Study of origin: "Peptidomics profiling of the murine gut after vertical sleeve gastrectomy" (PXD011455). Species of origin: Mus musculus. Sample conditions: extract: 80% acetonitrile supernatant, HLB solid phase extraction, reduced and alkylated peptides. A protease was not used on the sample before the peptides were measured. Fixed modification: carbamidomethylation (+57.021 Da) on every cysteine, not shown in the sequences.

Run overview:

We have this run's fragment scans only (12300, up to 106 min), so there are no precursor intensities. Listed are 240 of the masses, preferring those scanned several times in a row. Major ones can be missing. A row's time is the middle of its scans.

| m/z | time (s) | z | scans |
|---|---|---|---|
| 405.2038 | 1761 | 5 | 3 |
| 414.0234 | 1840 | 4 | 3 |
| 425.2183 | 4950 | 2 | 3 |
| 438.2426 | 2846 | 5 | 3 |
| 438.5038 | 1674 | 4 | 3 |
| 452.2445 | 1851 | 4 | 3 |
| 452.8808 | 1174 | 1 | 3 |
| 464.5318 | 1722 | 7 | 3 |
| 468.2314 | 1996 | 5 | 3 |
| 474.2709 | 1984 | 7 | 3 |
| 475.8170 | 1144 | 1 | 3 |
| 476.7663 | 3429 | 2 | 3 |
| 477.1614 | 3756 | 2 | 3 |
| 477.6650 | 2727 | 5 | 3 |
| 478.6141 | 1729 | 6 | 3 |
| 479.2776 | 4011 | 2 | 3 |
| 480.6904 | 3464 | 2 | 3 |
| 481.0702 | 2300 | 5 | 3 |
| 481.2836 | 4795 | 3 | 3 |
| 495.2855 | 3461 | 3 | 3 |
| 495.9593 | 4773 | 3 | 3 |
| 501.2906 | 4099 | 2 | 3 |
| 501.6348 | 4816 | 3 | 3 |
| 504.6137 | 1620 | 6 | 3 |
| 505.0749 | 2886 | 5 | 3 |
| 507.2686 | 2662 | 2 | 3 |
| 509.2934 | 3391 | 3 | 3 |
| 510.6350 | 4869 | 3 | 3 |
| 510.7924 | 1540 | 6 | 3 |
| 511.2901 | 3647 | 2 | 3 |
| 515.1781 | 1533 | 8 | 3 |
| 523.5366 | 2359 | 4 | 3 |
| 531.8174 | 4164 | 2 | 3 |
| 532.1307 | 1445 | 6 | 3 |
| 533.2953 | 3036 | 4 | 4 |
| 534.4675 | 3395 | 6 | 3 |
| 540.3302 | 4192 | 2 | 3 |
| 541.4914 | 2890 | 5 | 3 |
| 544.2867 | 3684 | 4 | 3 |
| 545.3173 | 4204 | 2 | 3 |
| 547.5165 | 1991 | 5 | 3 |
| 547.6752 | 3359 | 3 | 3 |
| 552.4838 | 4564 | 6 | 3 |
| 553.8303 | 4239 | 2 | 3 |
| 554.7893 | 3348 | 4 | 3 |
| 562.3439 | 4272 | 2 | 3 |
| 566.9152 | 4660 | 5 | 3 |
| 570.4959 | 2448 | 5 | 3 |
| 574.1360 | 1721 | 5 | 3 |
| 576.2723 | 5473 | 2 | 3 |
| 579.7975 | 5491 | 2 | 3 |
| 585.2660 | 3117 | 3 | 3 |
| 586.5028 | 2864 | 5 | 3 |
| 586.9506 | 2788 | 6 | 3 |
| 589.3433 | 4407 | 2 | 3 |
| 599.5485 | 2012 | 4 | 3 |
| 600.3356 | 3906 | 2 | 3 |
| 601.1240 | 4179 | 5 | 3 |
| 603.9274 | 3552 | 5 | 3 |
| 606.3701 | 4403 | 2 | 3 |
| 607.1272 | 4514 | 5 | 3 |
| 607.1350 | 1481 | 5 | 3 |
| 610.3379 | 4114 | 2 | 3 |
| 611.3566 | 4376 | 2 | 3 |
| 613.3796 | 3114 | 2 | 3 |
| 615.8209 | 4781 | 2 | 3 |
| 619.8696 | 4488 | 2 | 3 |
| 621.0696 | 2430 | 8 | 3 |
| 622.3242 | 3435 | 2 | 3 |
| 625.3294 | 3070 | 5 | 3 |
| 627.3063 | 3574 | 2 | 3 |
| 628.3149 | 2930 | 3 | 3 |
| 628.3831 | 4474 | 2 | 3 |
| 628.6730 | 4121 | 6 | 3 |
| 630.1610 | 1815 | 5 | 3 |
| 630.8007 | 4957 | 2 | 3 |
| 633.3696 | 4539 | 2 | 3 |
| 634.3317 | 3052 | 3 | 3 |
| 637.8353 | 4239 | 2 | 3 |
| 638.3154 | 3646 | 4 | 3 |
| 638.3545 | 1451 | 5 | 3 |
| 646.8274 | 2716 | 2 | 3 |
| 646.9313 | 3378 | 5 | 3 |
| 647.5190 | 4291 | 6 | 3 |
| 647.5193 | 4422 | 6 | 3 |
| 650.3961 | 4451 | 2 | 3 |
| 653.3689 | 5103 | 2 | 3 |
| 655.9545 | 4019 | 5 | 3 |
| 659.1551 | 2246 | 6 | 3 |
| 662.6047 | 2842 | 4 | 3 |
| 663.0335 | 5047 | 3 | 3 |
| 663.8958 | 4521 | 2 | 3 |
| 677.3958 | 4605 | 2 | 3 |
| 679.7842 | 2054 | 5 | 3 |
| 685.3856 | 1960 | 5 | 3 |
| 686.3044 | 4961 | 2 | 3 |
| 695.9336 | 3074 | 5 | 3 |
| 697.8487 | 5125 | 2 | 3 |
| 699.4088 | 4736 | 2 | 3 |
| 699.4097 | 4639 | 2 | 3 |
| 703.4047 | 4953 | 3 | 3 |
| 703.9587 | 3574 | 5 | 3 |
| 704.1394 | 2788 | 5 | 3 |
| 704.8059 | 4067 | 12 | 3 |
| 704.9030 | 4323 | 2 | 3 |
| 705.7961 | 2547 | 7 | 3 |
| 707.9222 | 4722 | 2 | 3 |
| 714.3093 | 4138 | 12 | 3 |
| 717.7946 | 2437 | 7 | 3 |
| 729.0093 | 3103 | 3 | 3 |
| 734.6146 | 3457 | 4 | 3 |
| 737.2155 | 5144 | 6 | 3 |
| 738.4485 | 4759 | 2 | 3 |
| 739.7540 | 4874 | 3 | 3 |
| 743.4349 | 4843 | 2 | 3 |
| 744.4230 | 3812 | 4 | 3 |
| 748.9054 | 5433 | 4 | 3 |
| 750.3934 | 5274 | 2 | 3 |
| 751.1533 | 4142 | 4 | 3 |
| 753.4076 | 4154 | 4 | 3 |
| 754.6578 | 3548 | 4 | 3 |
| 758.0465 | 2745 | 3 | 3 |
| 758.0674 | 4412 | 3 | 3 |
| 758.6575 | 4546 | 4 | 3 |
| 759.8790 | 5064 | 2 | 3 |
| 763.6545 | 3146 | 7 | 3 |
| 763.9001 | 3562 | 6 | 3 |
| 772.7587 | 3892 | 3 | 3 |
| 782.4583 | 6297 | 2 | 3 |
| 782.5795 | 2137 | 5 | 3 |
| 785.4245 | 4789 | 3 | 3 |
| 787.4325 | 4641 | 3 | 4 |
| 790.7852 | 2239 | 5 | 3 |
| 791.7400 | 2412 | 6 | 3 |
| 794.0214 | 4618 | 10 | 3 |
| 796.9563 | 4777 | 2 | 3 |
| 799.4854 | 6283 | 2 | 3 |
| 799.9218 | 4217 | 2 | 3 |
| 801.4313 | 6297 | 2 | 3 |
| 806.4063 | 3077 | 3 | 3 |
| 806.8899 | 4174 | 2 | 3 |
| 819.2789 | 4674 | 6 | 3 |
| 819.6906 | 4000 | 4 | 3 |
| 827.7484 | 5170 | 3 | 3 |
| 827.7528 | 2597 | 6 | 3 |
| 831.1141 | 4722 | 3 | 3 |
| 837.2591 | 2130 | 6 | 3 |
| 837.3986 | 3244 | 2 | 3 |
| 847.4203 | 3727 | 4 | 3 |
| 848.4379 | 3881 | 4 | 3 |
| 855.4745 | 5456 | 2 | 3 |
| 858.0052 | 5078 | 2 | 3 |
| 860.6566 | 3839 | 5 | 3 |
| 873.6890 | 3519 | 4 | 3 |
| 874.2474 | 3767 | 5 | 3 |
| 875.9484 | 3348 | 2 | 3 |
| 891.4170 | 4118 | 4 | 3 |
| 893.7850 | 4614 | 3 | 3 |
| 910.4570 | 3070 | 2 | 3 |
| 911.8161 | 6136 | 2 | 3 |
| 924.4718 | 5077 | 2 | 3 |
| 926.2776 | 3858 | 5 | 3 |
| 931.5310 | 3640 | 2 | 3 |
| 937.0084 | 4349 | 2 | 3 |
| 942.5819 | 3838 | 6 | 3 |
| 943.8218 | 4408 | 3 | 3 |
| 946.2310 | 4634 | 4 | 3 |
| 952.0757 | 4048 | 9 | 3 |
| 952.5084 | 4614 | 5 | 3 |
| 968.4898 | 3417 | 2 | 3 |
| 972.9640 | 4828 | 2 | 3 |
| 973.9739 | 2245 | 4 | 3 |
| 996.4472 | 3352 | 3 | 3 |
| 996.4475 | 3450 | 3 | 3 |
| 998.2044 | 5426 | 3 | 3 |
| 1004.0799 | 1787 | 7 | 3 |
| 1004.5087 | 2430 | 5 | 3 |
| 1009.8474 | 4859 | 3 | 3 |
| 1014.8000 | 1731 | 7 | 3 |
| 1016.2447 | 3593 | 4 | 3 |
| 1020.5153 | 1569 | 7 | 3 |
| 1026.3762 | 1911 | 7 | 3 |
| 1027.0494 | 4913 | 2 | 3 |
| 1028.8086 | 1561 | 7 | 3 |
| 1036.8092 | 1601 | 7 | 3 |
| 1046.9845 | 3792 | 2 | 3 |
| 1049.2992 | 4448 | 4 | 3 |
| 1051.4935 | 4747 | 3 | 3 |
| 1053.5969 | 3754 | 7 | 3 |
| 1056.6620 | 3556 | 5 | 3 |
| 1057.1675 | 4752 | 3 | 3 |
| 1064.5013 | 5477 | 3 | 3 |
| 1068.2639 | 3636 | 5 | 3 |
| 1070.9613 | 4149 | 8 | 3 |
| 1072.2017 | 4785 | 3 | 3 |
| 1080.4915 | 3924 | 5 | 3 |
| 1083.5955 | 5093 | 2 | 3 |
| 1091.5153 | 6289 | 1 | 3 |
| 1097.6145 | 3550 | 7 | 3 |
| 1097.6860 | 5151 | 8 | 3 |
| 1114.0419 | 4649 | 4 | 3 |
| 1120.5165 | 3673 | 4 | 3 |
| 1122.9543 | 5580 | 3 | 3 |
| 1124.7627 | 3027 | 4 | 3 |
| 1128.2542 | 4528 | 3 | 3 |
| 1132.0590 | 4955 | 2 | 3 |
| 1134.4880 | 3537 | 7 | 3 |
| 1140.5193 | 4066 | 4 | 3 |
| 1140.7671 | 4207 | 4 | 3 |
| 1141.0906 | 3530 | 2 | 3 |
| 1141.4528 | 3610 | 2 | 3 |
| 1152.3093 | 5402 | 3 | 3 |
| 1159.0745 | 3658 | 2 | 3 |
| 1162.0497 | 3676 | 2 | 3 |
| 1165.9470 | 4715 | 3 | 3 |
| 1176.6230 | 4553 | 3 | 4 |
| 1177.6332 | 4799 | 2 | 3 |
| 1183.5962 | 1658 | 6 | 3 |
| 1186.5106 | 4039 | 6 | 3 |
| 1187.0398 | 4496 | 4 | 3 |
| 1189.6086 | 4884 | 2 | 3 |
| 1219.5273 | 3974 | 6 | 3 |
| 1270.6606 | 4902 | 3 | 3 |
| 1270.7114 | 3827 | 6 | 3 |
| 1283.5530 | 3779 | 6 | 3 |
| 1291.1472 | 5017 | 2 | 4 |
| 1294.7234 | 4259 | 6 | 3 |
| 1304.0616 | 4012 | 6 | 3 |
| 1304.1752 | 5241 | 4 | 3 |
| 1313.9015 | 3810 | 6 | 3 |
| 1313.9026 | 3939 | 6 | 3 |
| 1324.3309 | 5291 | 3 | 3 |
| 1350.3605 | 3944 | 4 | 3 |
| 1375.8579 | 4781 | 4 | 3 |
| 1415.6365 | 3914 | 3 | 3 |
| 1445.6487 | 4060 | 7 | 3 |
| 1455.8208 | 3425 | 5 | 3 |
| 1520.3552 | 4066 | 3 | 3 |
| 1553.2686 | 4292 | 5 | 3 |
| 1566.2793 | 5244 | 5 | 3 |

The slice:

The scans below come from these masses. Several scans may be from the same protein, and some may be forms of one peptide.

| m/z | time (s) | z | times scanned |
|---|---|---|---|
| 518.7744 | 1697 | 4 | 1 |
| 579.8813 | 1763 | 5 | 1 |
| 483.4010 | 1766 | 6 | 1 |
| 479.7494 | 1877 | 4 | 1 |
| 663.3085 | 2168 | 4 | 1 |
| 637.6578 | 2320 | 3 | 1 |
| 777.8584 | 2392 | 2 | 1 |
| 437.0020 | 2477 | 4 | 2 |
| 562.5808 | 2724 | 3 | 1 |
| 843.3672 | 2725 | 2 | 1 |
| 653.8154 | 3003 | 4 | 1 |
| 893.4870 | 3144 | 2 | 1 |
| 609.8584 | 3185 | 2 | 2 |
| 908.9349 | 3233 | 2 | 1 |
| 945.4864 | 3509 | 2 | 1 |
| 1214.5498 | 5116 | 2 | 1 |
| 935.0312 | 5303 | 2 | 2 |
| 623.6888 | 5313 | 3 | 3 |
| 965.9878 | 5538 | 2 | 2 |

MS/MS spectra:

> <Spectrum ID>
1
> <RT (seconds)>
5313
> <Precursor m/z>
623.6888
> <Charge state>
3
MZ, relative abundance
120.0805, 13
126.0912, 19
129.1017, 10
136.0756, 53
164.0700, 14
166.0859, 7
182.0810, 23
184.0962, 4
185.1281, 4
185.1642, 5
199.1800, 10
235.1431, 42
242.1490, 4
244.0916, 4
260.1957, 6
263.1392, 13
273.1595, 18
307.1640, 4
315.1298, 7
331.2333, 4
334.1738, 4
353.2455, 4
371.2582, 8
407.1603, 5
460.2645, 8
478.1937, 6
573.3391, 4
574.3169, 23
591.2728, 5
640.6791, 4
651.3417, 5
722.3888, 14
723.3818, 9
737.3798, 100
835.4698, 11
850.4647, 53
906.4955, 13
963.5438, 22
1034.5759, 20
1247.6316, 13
Best match: YVAFLGALALIYNEALK
Assignment confidence: almost certain
Runners-up: none found
Ions assigned: 120.0805 [F immonium] | 129.1017 [y1-H2O] | 136.0756 [Y immonium] | 185.1281 [int. AL] | 235.1431 [a2] | 242.1490 [int. LGA] | 244.0916 [int. NE] | 260.1957 [y2] | 263.1392 [b2] | 315.1298 [int. NEA] | 331.2333 [y3] | 334.1738 [b3] | 478.1937 [int. YNEA] | 574.3169 [y5] | 651.3417 [b6] | 722.3888 [b7] | 737.3798 [y6] | 835.4698 [b8] | 850.4647 [y7] | 906.4955 [b9] | 963.5438 [y8] | 1034.5759 [y9]

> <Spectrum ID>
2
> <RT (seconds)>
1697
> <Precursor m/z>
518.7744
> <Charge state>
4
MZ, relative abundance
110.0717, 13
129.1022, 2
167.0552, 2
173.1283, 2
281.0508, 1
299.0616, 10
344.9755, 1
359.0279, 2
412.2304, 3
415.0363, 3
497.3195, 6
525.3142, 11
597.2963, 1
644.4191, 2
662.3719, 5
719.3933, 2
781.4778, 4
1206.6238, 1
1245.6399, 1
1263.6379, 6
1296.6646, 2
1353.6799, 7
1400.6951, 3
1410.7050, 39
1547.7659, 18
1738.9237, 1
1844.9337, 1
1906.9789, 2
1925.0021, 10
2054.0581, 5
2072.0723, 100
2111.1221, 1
Best match: RAPSIHGGSGGRGVSVSSTRF
Assignment confidence: highly likely
Runners-up: none found
Ions assigned: 110.0717 [H immonium] | 412.2304 [b4] | 497.3195 [a5] | 525.3142 [b5] | 597.2963 [y5] | 662.3719 [b6] | 719.3933 [b7] | 1296.6646 [y13] | 1353.6799 [y14] | 1410.7050 [y15] | 1547.7659 [y16] | 1844.9337 [y19] | 1906.9789 [b20] | 2072.0723 [precursor]

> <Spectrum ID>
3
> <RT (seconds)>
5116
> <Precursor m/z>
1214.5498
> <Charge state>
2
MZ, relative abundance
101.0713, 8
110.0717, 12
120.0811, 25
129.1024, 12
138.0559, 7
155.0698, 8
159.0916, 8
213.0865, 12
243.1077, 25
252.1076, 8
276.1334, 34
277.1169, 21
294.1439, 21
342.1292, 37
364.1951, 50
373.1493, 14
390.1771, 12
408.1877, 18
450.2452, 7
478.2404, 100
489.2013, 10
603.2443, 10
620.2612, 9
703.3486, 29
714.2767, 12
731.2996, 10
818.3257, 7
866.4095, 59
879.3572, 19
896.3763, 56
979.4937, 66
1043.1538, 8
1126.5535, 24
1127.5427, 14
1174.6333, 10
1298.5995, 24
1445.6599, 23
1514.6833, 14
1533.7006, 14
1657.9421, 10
Best match: (ac)-ALHNPQYIFGDFSPDEFNQF
Assignment confidence: almost certain
Runners-up: none found
Ions assigned: 101.0713 [Q immonium] | 110.0717 [H immonium] | 120.0811 [F immonium] | 213.0865 [int. PD] | 243.1077 [int. NQ] | 252.1076 [int. HN] | 276.1334 [y2-H2O] | 277.1169 [y2-NH3] | 294.1439 [y2] | 342.1292 [int. PDE] | 364.1951 [b3] | 390.1771 [y3-H2O] | 408.1877 [y3] | 450.2452 [a4] | 478.2404 [b4] | 703.3486 [b6] | 731.2996 [int. PDEFNQ] | 866.4095 [b7] | 879.3572 [y7-NH3] | 896.3763 [y7] | 979.4937 [b8] | 1126.5535 [b9] | 1298.5995 [b11] | 1445.6599 [b12] | 1514.6833 [b13-H2O]

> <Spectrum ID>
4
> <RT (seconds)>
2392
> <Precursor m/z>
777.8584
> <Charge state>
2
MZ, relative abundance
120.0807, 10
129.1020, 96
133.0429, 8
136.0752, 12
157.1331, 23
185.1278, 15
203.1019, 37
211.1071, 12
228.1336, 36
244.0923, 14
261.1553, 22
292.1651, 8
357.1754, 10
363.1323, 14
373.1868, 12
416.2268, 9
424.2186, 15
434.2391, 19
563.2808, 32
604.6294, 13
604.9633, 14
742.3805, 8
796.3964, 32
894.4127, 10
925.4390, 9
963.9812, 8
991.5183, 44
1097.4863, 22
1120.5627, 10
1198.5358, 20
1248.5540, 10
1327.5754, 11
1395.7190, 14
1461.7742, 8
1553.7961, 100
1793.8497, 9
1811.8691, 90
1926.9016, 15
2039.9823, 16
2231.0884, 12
Best match: LNETGDEPFQYKN
Assignment confidence: almost certain
Runners-up: none found
Ions assigned: 120.0807 [F immonium] | 136.0752 [Y immonium] | 211.1071 [b2-NH3] | 228.1336 [b2] | 261.1553 [y2] | 357.1754 [b3] | 373.1868 [int. PFQ] | 424.2186 [y3] | 796.3964 [y6] | 925.4390 [y7] | 1097.4863 [y9] | 1198.5358 [y10] | 1327.5754 [y11]

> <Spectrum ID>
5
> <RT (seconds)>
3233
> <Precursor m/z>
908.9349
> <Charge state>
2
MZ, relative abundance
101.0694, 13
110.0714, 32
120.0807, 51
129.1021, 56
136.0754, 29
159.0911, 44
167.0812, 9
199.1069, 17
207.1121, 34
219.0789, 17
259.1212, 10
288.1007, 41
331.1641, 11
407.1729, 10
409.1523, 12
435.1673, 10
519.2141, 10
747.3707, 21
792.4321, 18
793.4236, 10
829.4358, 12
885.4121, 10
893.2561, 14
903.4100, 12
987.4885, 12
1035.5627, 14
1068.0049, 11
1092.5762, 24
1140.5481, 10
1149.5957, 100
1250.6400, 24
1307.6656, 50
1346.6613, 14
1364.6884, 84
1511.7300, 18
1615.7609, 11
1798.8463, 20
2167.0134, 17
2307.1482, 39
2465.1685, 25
Best match: MSSFGGTGGGSVRIGSGGVF
Assignment confidence: highly likely
Runners-up: none found
Ions assigned: 120.0807 [F immonium] | 219.0789 [b2] | 288.1007 [b3-H2O] | 435.1673 [b4-H2O] | 747.3707 [y17-H2O²⁺] | 792.4321 [y8] | 1035.5627 [y11] | 1092.5762 [y12] | 1149.5957 [y13] | 1250.6400 [y14] | 1307.6656 [y15] | 1364.6884 [y16]

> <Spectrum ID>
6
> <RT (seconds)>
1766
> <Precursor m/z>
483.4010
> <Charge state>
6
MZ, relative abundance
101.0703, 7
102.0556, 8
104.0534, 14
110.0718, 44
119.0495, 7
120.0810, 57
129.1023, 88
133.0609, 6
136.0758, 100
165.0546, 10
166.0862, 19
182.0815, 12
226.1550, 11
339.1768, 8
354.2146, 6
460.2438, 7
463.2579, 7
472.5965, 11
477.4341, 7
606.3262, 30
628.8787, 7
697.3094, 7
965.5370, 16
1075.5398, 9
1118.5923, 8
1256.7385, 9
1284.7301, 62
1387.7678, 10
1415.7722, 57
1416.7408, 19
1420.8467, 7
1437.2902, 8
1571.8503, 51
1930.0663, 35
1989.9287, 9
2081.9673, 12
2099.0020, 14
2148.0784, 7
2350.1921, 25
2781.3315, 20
Best match: NMKNYKGYEKKPYCNAHYPKQSF
Assignment confidence: about even
Runners-up: none found
Ions assigned: 101.0703 [Q immonium] | 102.0556 [E immonium] | 104.0534 [M immonium] | 110.0718 [H immonium] | 120.0810 [F immonium] | 136.0758 [Y immonium] | 166.0862 [y1] | 354.2146 [int. PKQ] | 606.3262 [y5] | 1989.9287 [b16] | 2099.0020 [y17-H2O] | 2781.3315 [y22]

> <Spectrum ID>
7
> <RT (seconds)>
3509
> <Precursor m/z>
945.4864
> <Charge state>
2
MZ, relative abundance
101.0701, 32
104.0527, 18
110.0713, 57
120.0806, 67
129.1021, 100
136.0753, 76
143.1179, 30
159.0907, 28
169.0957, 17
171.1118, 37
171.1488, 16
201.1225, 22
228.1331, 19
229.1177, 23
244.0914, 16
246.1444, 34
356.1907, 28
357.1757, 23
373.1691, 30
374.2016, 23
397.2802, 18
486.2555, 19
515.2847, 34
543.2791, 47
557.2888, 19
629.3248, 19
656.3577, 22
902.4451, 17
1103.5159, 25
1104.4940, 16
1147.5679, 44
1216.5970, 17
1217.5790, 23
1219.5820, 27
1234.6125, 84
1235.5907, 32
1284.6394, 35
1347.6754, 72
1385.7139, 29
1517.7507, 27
Best match: AVSDGLLSGNEKITMQNL
Assignment confidence: highly likely
Runners-up: none found
Ions assigned: 101.0701 [Q immonium] | 104.0527 [M immonium] | 143.1179 [a2] | 171.1118 [b2] | 201.1225 [int. LS] | 228.1331 [y2-H2O] | 229.1177 [y2-NH3] | 244.0914 [int. NE] | 246.1444 [y2] | 356.1907 [y3-H2O] | 357.1757 [y3-NH3] | 373.1691 [b4] | 374.2016 [y3] | 543.2791 [b6] | 656.3577 [b7] | 1147.5679 [y10] | 1216.5970 [y11-H2O] | 1217.5790 [y11-NH3] | 1234.6125 [y11] | 1347.6754 [y12] | 1385.7139 [b14]

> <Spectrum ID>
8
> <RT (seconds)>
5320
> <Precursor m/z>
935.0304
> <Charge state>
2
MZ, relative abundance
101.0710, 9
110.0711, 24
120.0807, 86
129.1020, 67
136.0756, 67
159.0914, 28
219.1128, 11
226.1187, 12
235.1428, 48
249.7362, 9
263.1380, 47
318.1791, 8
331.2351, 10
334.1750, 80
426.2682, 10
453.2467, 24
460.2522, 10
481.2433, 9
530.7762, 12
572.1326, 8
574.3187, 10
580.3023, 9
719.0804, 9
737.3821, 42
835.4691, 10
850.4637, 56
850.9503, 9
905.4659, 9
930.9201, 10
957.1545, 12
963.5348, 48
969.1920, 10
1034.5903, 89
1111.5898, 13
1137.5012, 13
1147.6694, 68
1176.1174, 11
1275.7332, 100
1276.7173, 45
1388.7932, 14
The same neutral mass as scan 1, in a different charge state and at about the same time. Recurring here: scan 1's b2, b3, b8, y3, y5, y6, y7 and y9.
Best match: YVAFLGALALIYNEALK
Assignment confidence: almost certain
Runners-up: none found
Ions assigned: 120.0807 [F immonium] | 129.1020 [y1-H2O] | 136.0756 [Y immonium] | 219.1128 [int. AF] | 235.1428 [a2] | 263.1380 [b2] | 318.1791 [int. VAF] | 331.2351 [y3] | 334.1750 [b3] | 453.2467 [a4] | 481.2433 [b4] | 574.3187 [y5] | 737.3821 [y6] | 835.4691 [b8] | 850.4637 [y7] | 1034.5903 [y9] | 1147.6694 [y10] | 1275.7332 [y12]

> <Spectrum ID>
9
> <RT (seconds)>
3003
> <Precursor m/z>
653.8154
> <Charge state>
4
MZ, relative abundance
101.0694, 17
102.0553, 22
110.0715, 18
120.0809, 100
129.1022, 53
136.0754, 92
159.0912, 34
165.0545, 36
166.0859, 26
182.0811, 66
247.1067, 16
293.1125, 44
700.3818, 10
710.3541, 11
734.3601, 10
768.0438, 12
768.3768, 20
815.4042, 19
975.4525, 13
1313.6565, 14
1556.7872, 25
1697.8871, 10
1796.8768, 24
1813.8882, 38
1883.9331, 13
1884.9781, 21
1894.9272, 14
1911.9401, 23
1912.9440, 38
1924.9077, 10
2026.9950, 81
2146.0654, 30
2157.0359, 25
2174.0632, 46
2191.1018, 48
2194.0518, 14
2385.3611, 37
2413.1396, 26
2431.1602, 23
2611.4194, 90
Best match: IARLMDDLDRNKDQEVNFQEY
Assignment confidence: almost certain
Runners-up: none found
Ions assigned: 101.0694 [Q immonium] | 102.0553 [E immonium] | 120.0809 [F immonium] | 136.0754 [Y immonium] | 182.0811 [y1] | 293.1125 [y2-H2O] | 700.3818 [b6] | 768.0438 [b19³⁺] | 768.3768 [b19³⁺ 13C] | 815.4042 [b7] | 1313.6565 [b11] | 1556.7872 [b13] | 1796.8768 [b15-NH3] | 1813.8882 [b15] | 1894.9272 [b16-H2O] | 1912.9440 [b16] | 2026.9950 [b17] | 2146.0654 [a18] | 2157.0359 [b18-NH3] | 2174.0632 [b18] | 2413.1396 [b20-H2O] | 2431.1602 [b20]

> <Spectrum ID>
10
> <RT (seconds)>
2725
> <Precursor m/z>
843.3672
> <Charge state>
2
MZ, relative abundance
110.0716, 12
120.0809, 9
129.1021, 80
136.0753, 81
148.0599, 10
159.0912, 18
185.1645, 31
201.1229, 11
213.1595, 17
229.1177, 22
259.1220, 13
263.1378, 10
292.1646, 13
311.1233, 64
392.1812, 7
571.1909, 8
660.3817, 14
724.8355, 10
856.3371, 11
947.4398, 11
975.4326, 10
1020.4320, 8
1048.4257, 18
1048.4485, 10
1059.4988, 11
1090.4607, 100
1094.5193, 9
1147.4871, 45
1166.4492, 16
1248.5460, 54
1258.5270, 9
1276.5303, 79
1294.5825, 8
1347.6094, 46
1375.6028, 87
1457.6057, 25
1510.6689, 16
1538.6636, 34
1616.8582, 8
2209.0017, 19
Best match: IDYKSCAHDWVYE
Assignment confidence: almost certain
Runners-up: none found
Ions assigned: 110.0716 [H immonium] | 136.0753 [Y immonium] | 148.0599 [y1] | 159.0912 [W immonium] | 201.1229 [a2] | 229.1177 [b2] | 263.1378 [int. VY] | 292.1646 [int. YK] | 311.1233 [y2] | 392.1812 [b3] | 947.4398 [a8] | 975.4326 [b8] | 1090.4607 [b9] | 1166.4492 [y9] | 1248.5460 [a10] | 1258.5270 [b10-H2O] | 1276.5303 [b10] | 1347.6094 [a11] | 1375.6028 [b11] | 1457.6057 [y11] | 1510.6689 [a12] | 1538.6636 [b12]

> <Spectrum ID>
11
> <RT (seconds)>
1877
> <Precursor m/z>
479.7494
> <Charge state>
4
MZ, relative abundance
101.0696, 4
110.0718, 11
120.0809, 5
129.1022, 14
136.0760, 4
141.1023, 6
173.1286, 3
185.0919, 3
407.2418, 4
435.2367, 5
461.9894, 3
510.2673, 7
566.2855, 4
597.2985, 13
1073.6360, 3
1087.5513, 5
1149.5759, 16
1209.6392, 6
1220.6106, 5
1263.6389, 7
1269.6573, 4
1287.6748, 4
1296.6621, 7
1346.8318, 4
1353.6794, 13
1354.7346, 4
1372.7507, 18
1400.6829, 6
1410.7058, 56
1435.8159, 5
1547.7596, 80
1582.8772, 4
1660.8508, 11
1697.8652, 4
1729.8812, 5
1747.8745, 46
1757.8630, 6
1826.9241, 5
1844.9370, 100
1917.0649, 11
Relative to scan 2, the neutral mass is about 156.10 Da lighter. Shared peaks include that scan's y5, y13, y14, y15, y16 and y19.
Best match: APSIHGGSGGRGVSVSSTRF
Assignment confidence: almost certain
Runners-up: none found
Ions assigned: 110.0718 [H immonium] | 120.0809 [F immonium] | 141.1023 [a2] | 185.0919 [int. PS] | 435.2367 [int. PSIH] | 461.9894 [y19⁴⁺] | 510.2673 [y4] | 597.2985 [y5] | 1209.6392 [y12] | 1220.6106 [b14] | 1296.6621 [y13] | 1353.6794 [y14] | 1410.7058 [y15] | 1547.7596 [y16] | 1660.8508 [y17] | 1729.8812 [y18-H2O] | 1747.8745 [y18] | 1826.9241 [y19-H2O] | 1844.9370 [y19]

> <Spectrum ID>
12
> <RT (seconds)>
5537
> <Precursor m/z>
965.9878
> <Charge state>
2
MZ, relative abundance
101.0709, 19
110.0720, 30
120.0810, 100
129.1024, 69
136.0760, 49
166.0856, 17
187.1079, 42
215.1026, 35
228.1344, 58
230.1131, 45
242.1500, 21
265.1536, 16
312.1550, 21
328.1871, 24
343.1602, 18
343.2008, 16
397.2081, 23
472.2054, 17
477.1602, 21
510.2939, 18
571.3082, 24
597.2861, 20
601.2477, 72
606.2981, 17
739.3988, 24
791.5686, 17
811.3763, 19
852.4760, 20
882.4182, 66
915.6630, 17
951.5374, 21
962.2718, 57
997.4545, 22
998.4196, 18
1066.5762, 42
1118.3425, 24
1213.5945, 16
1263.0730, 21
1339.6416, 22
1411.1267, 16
Best match: VQDEEPLADITQIVDVF
Assignment confidence: almost certain
Runners-up: none found
Ions assigned: 101.0709 [Q immonium] | 120.0810 [F immonium] | 166.0856 [y1] | 228.1344 [b2] | 265.1536 [y2] | 328.1871 [int. IVD] | 343.1602 [b3] | 397.2081 [int. PLAD] | 472.2054 [b4] | 510.2939 [int. PLADI] | 601.2477 [b5] | 811.3763 [b7] | 882.4182 [b8] | 997.4545 [b9] | 1339.6416 [b12]

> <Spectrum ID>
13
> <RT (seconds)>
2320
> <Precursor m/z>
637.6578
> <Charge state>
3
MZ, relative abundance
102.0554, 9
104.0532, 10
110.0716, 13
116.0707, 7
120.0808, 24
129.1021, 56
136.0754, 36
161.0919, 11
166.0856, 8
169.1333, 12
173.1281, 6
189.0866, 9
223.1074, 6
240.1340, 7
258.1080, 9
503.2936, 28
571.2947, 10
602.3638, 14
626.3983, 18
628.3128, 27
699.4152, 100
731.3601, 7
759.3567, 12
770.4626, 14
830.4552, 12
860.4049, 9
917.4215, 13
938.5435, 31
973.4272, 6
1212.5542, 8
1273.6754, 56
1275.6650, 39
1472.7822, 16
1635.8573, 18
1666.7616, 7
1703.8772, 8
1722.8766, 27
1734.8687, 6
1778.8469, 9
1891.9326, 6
Best match: TSSYGGYKEPAAPVSIQR
Assignment confidence: highly likely
Runners-up: none found
Ions assigned: 102.0554 [E immonium] | 136.0754 [Y immonium] | 161.0919 [a2] | 189.0866 [b2] | 240.1340 [int. PAA] | 258.1080 [b3-H2O] | 503.2936 [y4] | 602.3638 [y5] | 699.4152 [y6] | 770.4626 [y7] | 860.4049 [b17-NH3²⁺] | 938.5435 [y9] | 973.4272 [b9] | 1212.5542 [b12] | 1472.7822 [y14] | 1635.8573 [y15] | 1722.8766 [y16]

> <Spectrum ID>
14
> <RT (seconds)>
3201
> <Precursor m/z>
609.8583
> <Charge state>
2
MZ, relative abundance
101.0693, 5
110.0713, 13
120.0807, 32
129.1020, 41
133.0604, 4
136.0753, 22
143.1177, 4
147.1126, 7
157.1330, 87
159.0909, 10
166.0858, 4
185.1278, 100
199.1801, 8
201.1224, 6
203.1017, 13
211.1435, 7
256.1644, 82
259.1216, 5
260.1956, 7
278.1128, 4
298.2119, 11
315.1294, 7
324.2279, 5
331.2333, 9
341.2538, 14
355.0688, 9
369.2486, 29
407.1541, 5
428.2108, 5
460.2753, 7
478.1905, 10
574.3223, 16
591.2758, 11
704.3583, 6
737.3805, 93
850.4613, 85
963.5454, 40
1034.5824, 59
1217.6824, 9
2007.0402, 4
Against scan 1, this peptide measures about 650.34 Da lighter. The peaks in common include scan 1's y2, y3, y5, y6, y7, y8 and y9. Moved by the same mass: that scan's b8 to 185.1278 (b2 here).
Best match: ALALIYNEALK
Assignment confidence: almost certain
Runners-up: none found
Ions assigned: 129.1020 [y1-H2O] | 136.0753 [Y immonium] | 147.1126 [y1] | 157.1330 [a2] | 185.1278 [b2] | 256.1644 [b3] | 260.1956 [y2] | 278.1128 [int. YN] | 298.2119 [int. LAL] | 315.1294 [int. NEA] | 331.2333 [y3] | 341.2538 [a4] | 369.2486 [b4] | 407.1541 [int. YNE] | 428.2108 [int. NEAL] | 460.2753 [y4] | 478.1905 [int. YNEA] | 574.3223 [y5] | 737.3805 [y6] | 850.4613 [y7] | 963.5454 [y8] | 1034.5824 [y9]

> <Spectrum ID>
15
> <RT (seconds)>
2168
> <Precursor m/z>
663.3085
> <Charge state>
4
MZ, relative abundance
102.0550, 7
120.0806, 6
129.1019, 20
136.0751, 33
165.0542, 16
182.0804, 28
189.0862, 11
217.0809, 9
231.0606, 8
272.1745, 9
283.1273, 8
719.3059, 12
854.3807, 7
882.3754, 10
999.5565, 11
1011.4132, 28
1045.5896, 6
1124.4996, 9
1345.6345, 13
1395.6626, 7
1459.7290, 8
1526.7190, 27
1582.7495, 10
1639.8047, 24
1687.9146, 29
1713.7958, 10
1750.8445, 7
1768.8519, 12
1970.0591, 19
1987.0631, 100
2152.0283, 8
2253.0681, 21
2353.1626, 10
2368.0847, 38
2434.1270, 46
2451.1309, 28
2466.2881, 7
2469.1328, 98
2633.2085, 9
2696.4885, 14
Best match: SEMRSQYEIMAEKNRKDAEATY
Assignment confidence: highly likely
Runners-up: none found
Ions assigned: 102.0550 [E immonium] | 136.0751 [Y immonium] | 182.0804 [y1] | 189.0862 [a2] | 217.0809 [b2] | 283.1273 [y2] | 719.3059 [b6] | 854.3807 [a7] | 882.3754 [b7] | 1011.4132 [b8] | 1124.4996 [b9] | 1526.7190 [y13] | 1639.8047 [y14] | 1750.8445 [y15-H2O] | 1768.8519 [y15] | 2368.0847 [b20] | 2434.1270 [y20] | 2451.1309 [b21-H2O] | 2469.1328 [b21]

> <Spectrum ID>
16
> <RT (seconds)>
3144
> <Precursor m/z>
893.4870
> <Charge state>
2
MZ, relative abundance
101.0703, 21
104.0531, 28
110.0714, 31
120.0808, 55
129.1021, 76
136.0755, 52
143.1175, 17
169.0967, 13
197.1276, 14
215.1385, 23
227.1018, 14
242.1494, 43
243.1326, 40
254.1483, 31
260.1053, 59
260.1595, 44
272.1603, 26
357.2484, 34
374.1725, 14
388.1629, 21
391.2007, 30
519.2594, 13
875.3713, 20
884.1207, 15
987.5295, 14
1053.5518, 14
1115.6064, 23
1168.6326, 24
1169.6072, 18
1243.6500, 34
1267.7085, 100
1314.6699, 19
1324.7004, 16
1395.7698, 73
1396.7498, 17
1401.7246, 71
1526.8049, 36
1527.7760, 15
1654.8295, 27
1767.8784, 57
Best match: LTGISAQQNRVVGAMQL
Assignment confidence: almost certain
Runners-up: none found
Ions assigned: 101.0703 [Q immonium] | 104.0531 [M immonium] | 197.1276 [b2-H2O] | 215.1385 [b2] | 242.1494 [y2-H2O] | 243.1326 [y2-NH3] | 254.1483 [b3-H2O] | 260.1053 [int. MQ] | 260.1595 [y2] | 272.1603 [b3] | 374.1725 [y3-NH3] | 388.1629 [int. GAMQ] | 391.2007 [y3] | 519.2594 [y5] | 987.5295 [y9] | 1115.6064 [y10] | 1168.6326 [b11] | 1243.6500 [y11] | 1267.7085 [b12] | 1395.7698 [b14] | 1401.7246 [y13] | 1526.8049 [b15]

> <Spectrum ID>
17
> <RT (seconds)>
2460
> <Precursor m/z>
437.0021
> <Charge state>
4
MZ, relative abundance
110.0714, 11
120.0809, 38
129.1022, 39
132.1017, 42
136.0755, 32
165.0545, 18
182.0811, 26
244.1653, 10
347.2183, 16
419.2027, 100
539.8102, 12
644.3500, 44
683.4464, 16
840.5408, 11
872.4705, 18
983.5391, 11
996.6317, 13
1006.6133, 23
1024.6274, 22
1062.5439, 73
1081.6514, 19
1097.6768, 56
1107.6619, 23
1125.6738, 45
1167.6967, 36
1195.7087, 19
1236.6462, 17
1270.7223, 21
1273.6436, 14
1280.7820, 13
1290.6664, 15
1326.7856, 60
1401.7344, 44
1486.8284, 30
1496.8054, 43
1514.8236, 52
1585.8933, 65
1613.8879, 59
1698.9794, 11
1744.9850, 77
Best match: FRDPFRKDPNKLVL
Assignment confidence: highly likely
Runners-up: none found
Ions assigned: 120.0809 [F immonium] | 132.1017 [y1] | 419.2027 [b3] | 644.3500 [int. PFRKD] | 683.4464 [y6] | 1062.5439 [b8] | 1273.6436 [b10] | 1326.7856 [y11] | 1401.7344 [b11] | 1486.8284 [a12] | 1496.8054 [b12-H2O] | 1514.8236 [b12] | 1585.8933 [a13] | 1613.8879 [b13] | 1744.9850 [precursor]

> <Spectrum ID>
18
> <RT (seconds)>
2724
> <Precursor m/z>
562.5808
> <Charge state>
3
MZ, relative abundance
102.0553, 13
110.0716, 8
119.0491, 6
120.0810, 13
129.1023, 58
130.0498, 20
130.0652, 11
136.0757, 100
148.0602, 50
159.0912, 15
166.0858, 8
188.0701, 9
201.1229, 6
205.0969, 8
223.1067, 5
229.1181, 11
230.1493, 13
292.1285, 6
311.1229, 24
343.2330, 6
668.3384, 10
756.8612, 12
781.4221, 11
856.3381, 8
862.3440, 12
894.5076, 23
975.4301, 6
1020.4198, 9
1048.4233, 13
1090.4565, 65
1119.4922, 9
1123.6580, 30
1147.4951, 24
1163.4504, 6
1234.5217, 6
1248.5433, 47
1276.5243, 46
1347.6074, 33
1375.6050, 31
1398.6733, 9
Same neutral mass as scan 10, at another charge and at about the same time. Shared peaks include that scan's b2, b8, b9, b10, b11, y1 and y2.
Best match: IDYKSCAHDWVYE
Assignment confidence: almost certain
Runners-up: none found
Ions assigned: 102.0553 [E immonium] | 110.0716 [H immonium] | 130.0498 [y1-H2O] | 136.0757 [Y immonium] | 148.0602 [y1] | 159.0912 [W immonium] | 201.1229 [a2] | 229.1181 [b2] | 311.1229 [y2] | 975.4301 [b8] | 1090.4565 [b9] | 1248.5433 [a10] | 1276.5243 [b10] | 1347.6074 [a11] | 1375.6050 [b11]

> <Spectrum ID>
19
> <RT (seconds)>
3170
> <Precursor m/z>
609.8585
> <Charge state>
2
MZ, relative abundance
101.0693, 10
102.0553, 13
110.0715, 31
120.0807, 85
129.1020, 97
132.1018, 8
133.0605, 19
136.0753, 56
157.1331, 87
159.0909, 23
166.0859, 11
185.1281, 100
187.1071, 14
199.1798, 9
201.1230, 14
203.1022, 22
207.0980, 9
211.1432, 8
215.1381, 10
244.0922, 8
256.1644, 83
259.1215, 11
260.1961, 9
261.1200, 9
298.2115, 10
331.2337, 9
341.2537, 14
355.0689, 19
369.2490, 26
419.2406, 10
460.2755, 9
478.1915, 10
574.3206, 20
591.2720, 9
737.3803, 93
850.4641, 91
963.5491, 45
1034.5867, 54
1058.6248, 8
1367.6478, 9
Same precursor as scan 14. Shared peaks include that scan's y2, y3, y4, y5, y6, y7, y8 and y9.
Best match: ALALIYNEALK
Assignment confidence: almost certain
Runners-up: none found
Ions assigned: 102.0553 [E immonium] | 129.1020 [y1-H2O] | 136.0753 [Y immonium] | 157.1331 [a2] | 185.1281 [b2] | 244.0922 [int. NE] | 256.1644 [b3] | 260.1961 [y2] | 298.2115 [int. LAL] | 331.2337 [y3] | 341.2537 [a4] | 369.2490 [b4] | 460.2755 [y4] | 478.1915 [int. YNEA] | 574.3206 [y5] | 737.3803 [y6] | 850.4641 [y7] | 963.5491 [y8] | 1034.5867 [y9]

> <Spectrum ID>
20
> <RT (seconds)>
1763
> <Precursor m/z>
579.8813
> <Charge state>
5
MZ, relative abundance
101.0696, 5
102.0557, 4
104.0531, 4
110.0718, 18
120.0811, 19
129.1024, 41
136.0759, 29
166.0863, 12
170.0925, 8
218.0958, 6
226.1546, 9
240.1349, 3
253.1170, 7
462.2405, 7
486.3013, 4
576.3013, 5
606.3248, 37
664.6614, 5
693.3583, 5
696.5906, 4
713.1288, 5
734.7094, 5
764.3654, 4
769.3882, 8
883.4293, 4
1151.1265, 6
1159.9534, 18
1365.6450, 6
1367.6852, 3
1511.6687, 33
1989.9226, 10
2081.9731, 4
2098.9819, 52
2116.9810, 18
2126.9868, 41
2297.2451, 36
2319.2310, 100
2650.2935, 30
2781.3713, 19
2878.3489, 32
Best match: NMKNYKGYEKKPYCNAHYPKQSF
Assignment confidence: highly likely
Runners-up: none found
Ions assigned: 101.0696 [Q immonium] | 102.0557 [E immonium] | 104.0531 [M immonium] | 110.0718 [H immonium] | 120.0811 [F immonium] | 136.0759 [Y immonium] | 166.0863 [y1] | 218.0958 [a2] | 226.1546 [int. KP] | 253.1170 [y2] | 462.2405 [b11³⁺] | 606.3248 [y5] | 769.3882 [y6] | 1365.6450 [b22²⁺] | 1367.6852 [b11-NH3] | 1511.6687 [y12] | 1989.9226 [b16] | 2098.9819 [y17-H2O] | 2116.9810 [y17] | 2126.9868 [b17] | 2650.2935 [y21] | 2781.3713 [y22]

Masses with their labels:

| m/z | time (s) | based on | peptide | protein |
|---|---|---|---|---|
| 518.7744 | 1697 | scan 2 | RAPSIHGGSGGRGVSVSSTRF | Krt19 (or a close relative) |
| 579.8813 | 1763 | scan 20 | NMKNYKGYEKKPYCNAHYPKQSF | Lasp1 |
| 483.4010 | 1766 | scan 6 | NMKNYKGYEKKPYCNAHYPKQSF (uncertain) | Lasp1, if the peptide is right |
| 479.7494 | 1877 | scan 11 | APSIHGGSGGRGVSVSSTRF | Krt19 (or a close relative) |
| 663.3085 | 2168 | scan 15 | SEMRSQYEIMAEKNRKDAEATY | Krt19 (or a close relative) |
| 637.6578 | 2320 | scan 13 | TSSYGGYKEPAAPVSIQR | Lasp1 |
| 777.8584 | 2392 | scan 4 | LNETGDEPFQYKN | Glul |
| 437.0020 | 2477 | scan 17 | FRDPFRKDPNKLVL | Glul |
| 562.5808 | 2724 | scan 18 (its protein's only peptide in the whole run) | IDYKSCAHDWVYE | Nme2 (rests on one peptide) |
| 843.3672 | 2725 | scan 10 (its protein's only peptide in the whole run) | IDYKSCAHDWVYE | Nme2 (rests on one peptide) |
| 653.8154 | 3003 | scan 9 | IARLMDDLDRNKDQEVNFQEY | S100a6 |
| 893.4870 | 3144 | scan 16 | LTGISAQQNRVVGAMQL | Cltc |
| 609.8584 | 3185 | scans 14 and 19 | ALALIYNEALK | S100a6 |
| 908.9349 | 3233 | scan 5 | MSSFGGTGGGSVRIGSGGVF | Krt19 (or a close relative) |
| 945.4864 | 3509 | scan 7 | AVSDGLLSGNEKITMQNL | Krt19 (or a close relative) |
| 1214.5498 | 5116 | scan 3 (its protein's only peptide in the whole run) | (ac)-ALHNPQYIFGDFSPDEFNQF | Usp10 (rests on one peptide) |
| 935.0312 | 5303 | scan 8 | YVAFLGALALIYNEALK | S100a6 |
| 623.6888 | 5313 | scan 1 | YVAFLGALALIYNEALK | S100a6 |
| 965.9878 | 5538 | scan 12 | VQDEEPLADITQIVDVF | Cltc |

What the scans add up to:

- Scans 1, 8, 9, 14 and 19: 3 peptides of Protein S100-A6 (S100a6, P14069). These scans cover residues 53-89 of its 89 residues.
- Scans 2, 5, 7, 11 and 15: 5 peptides of Keratin, type I cytoskeletal 19 (Krt19, P19001). These scans cover residues 12-52, 73-90 and 253-274 of its 403 residues.
- Scans 4 and 17: 2 peptides of Glutamine synthetase (Glul, P15105). These scans cover residues 85-98 and 361-373 of its 373 residues.
- Scans 12 and 16: 2 peptides of Clathrin heavy chain 1 (Cltc, Q68FD5). These scans cover residues 167-183 and 537-553 of its 1675 residues.
- Scans 13 and 20: 2 peptides of LIM and SH3 domain protein 1 (Lasp1, Q61792). These scans cover residues 40-62 and 182-199 of its 263 residues. Scan 6 may belong here too.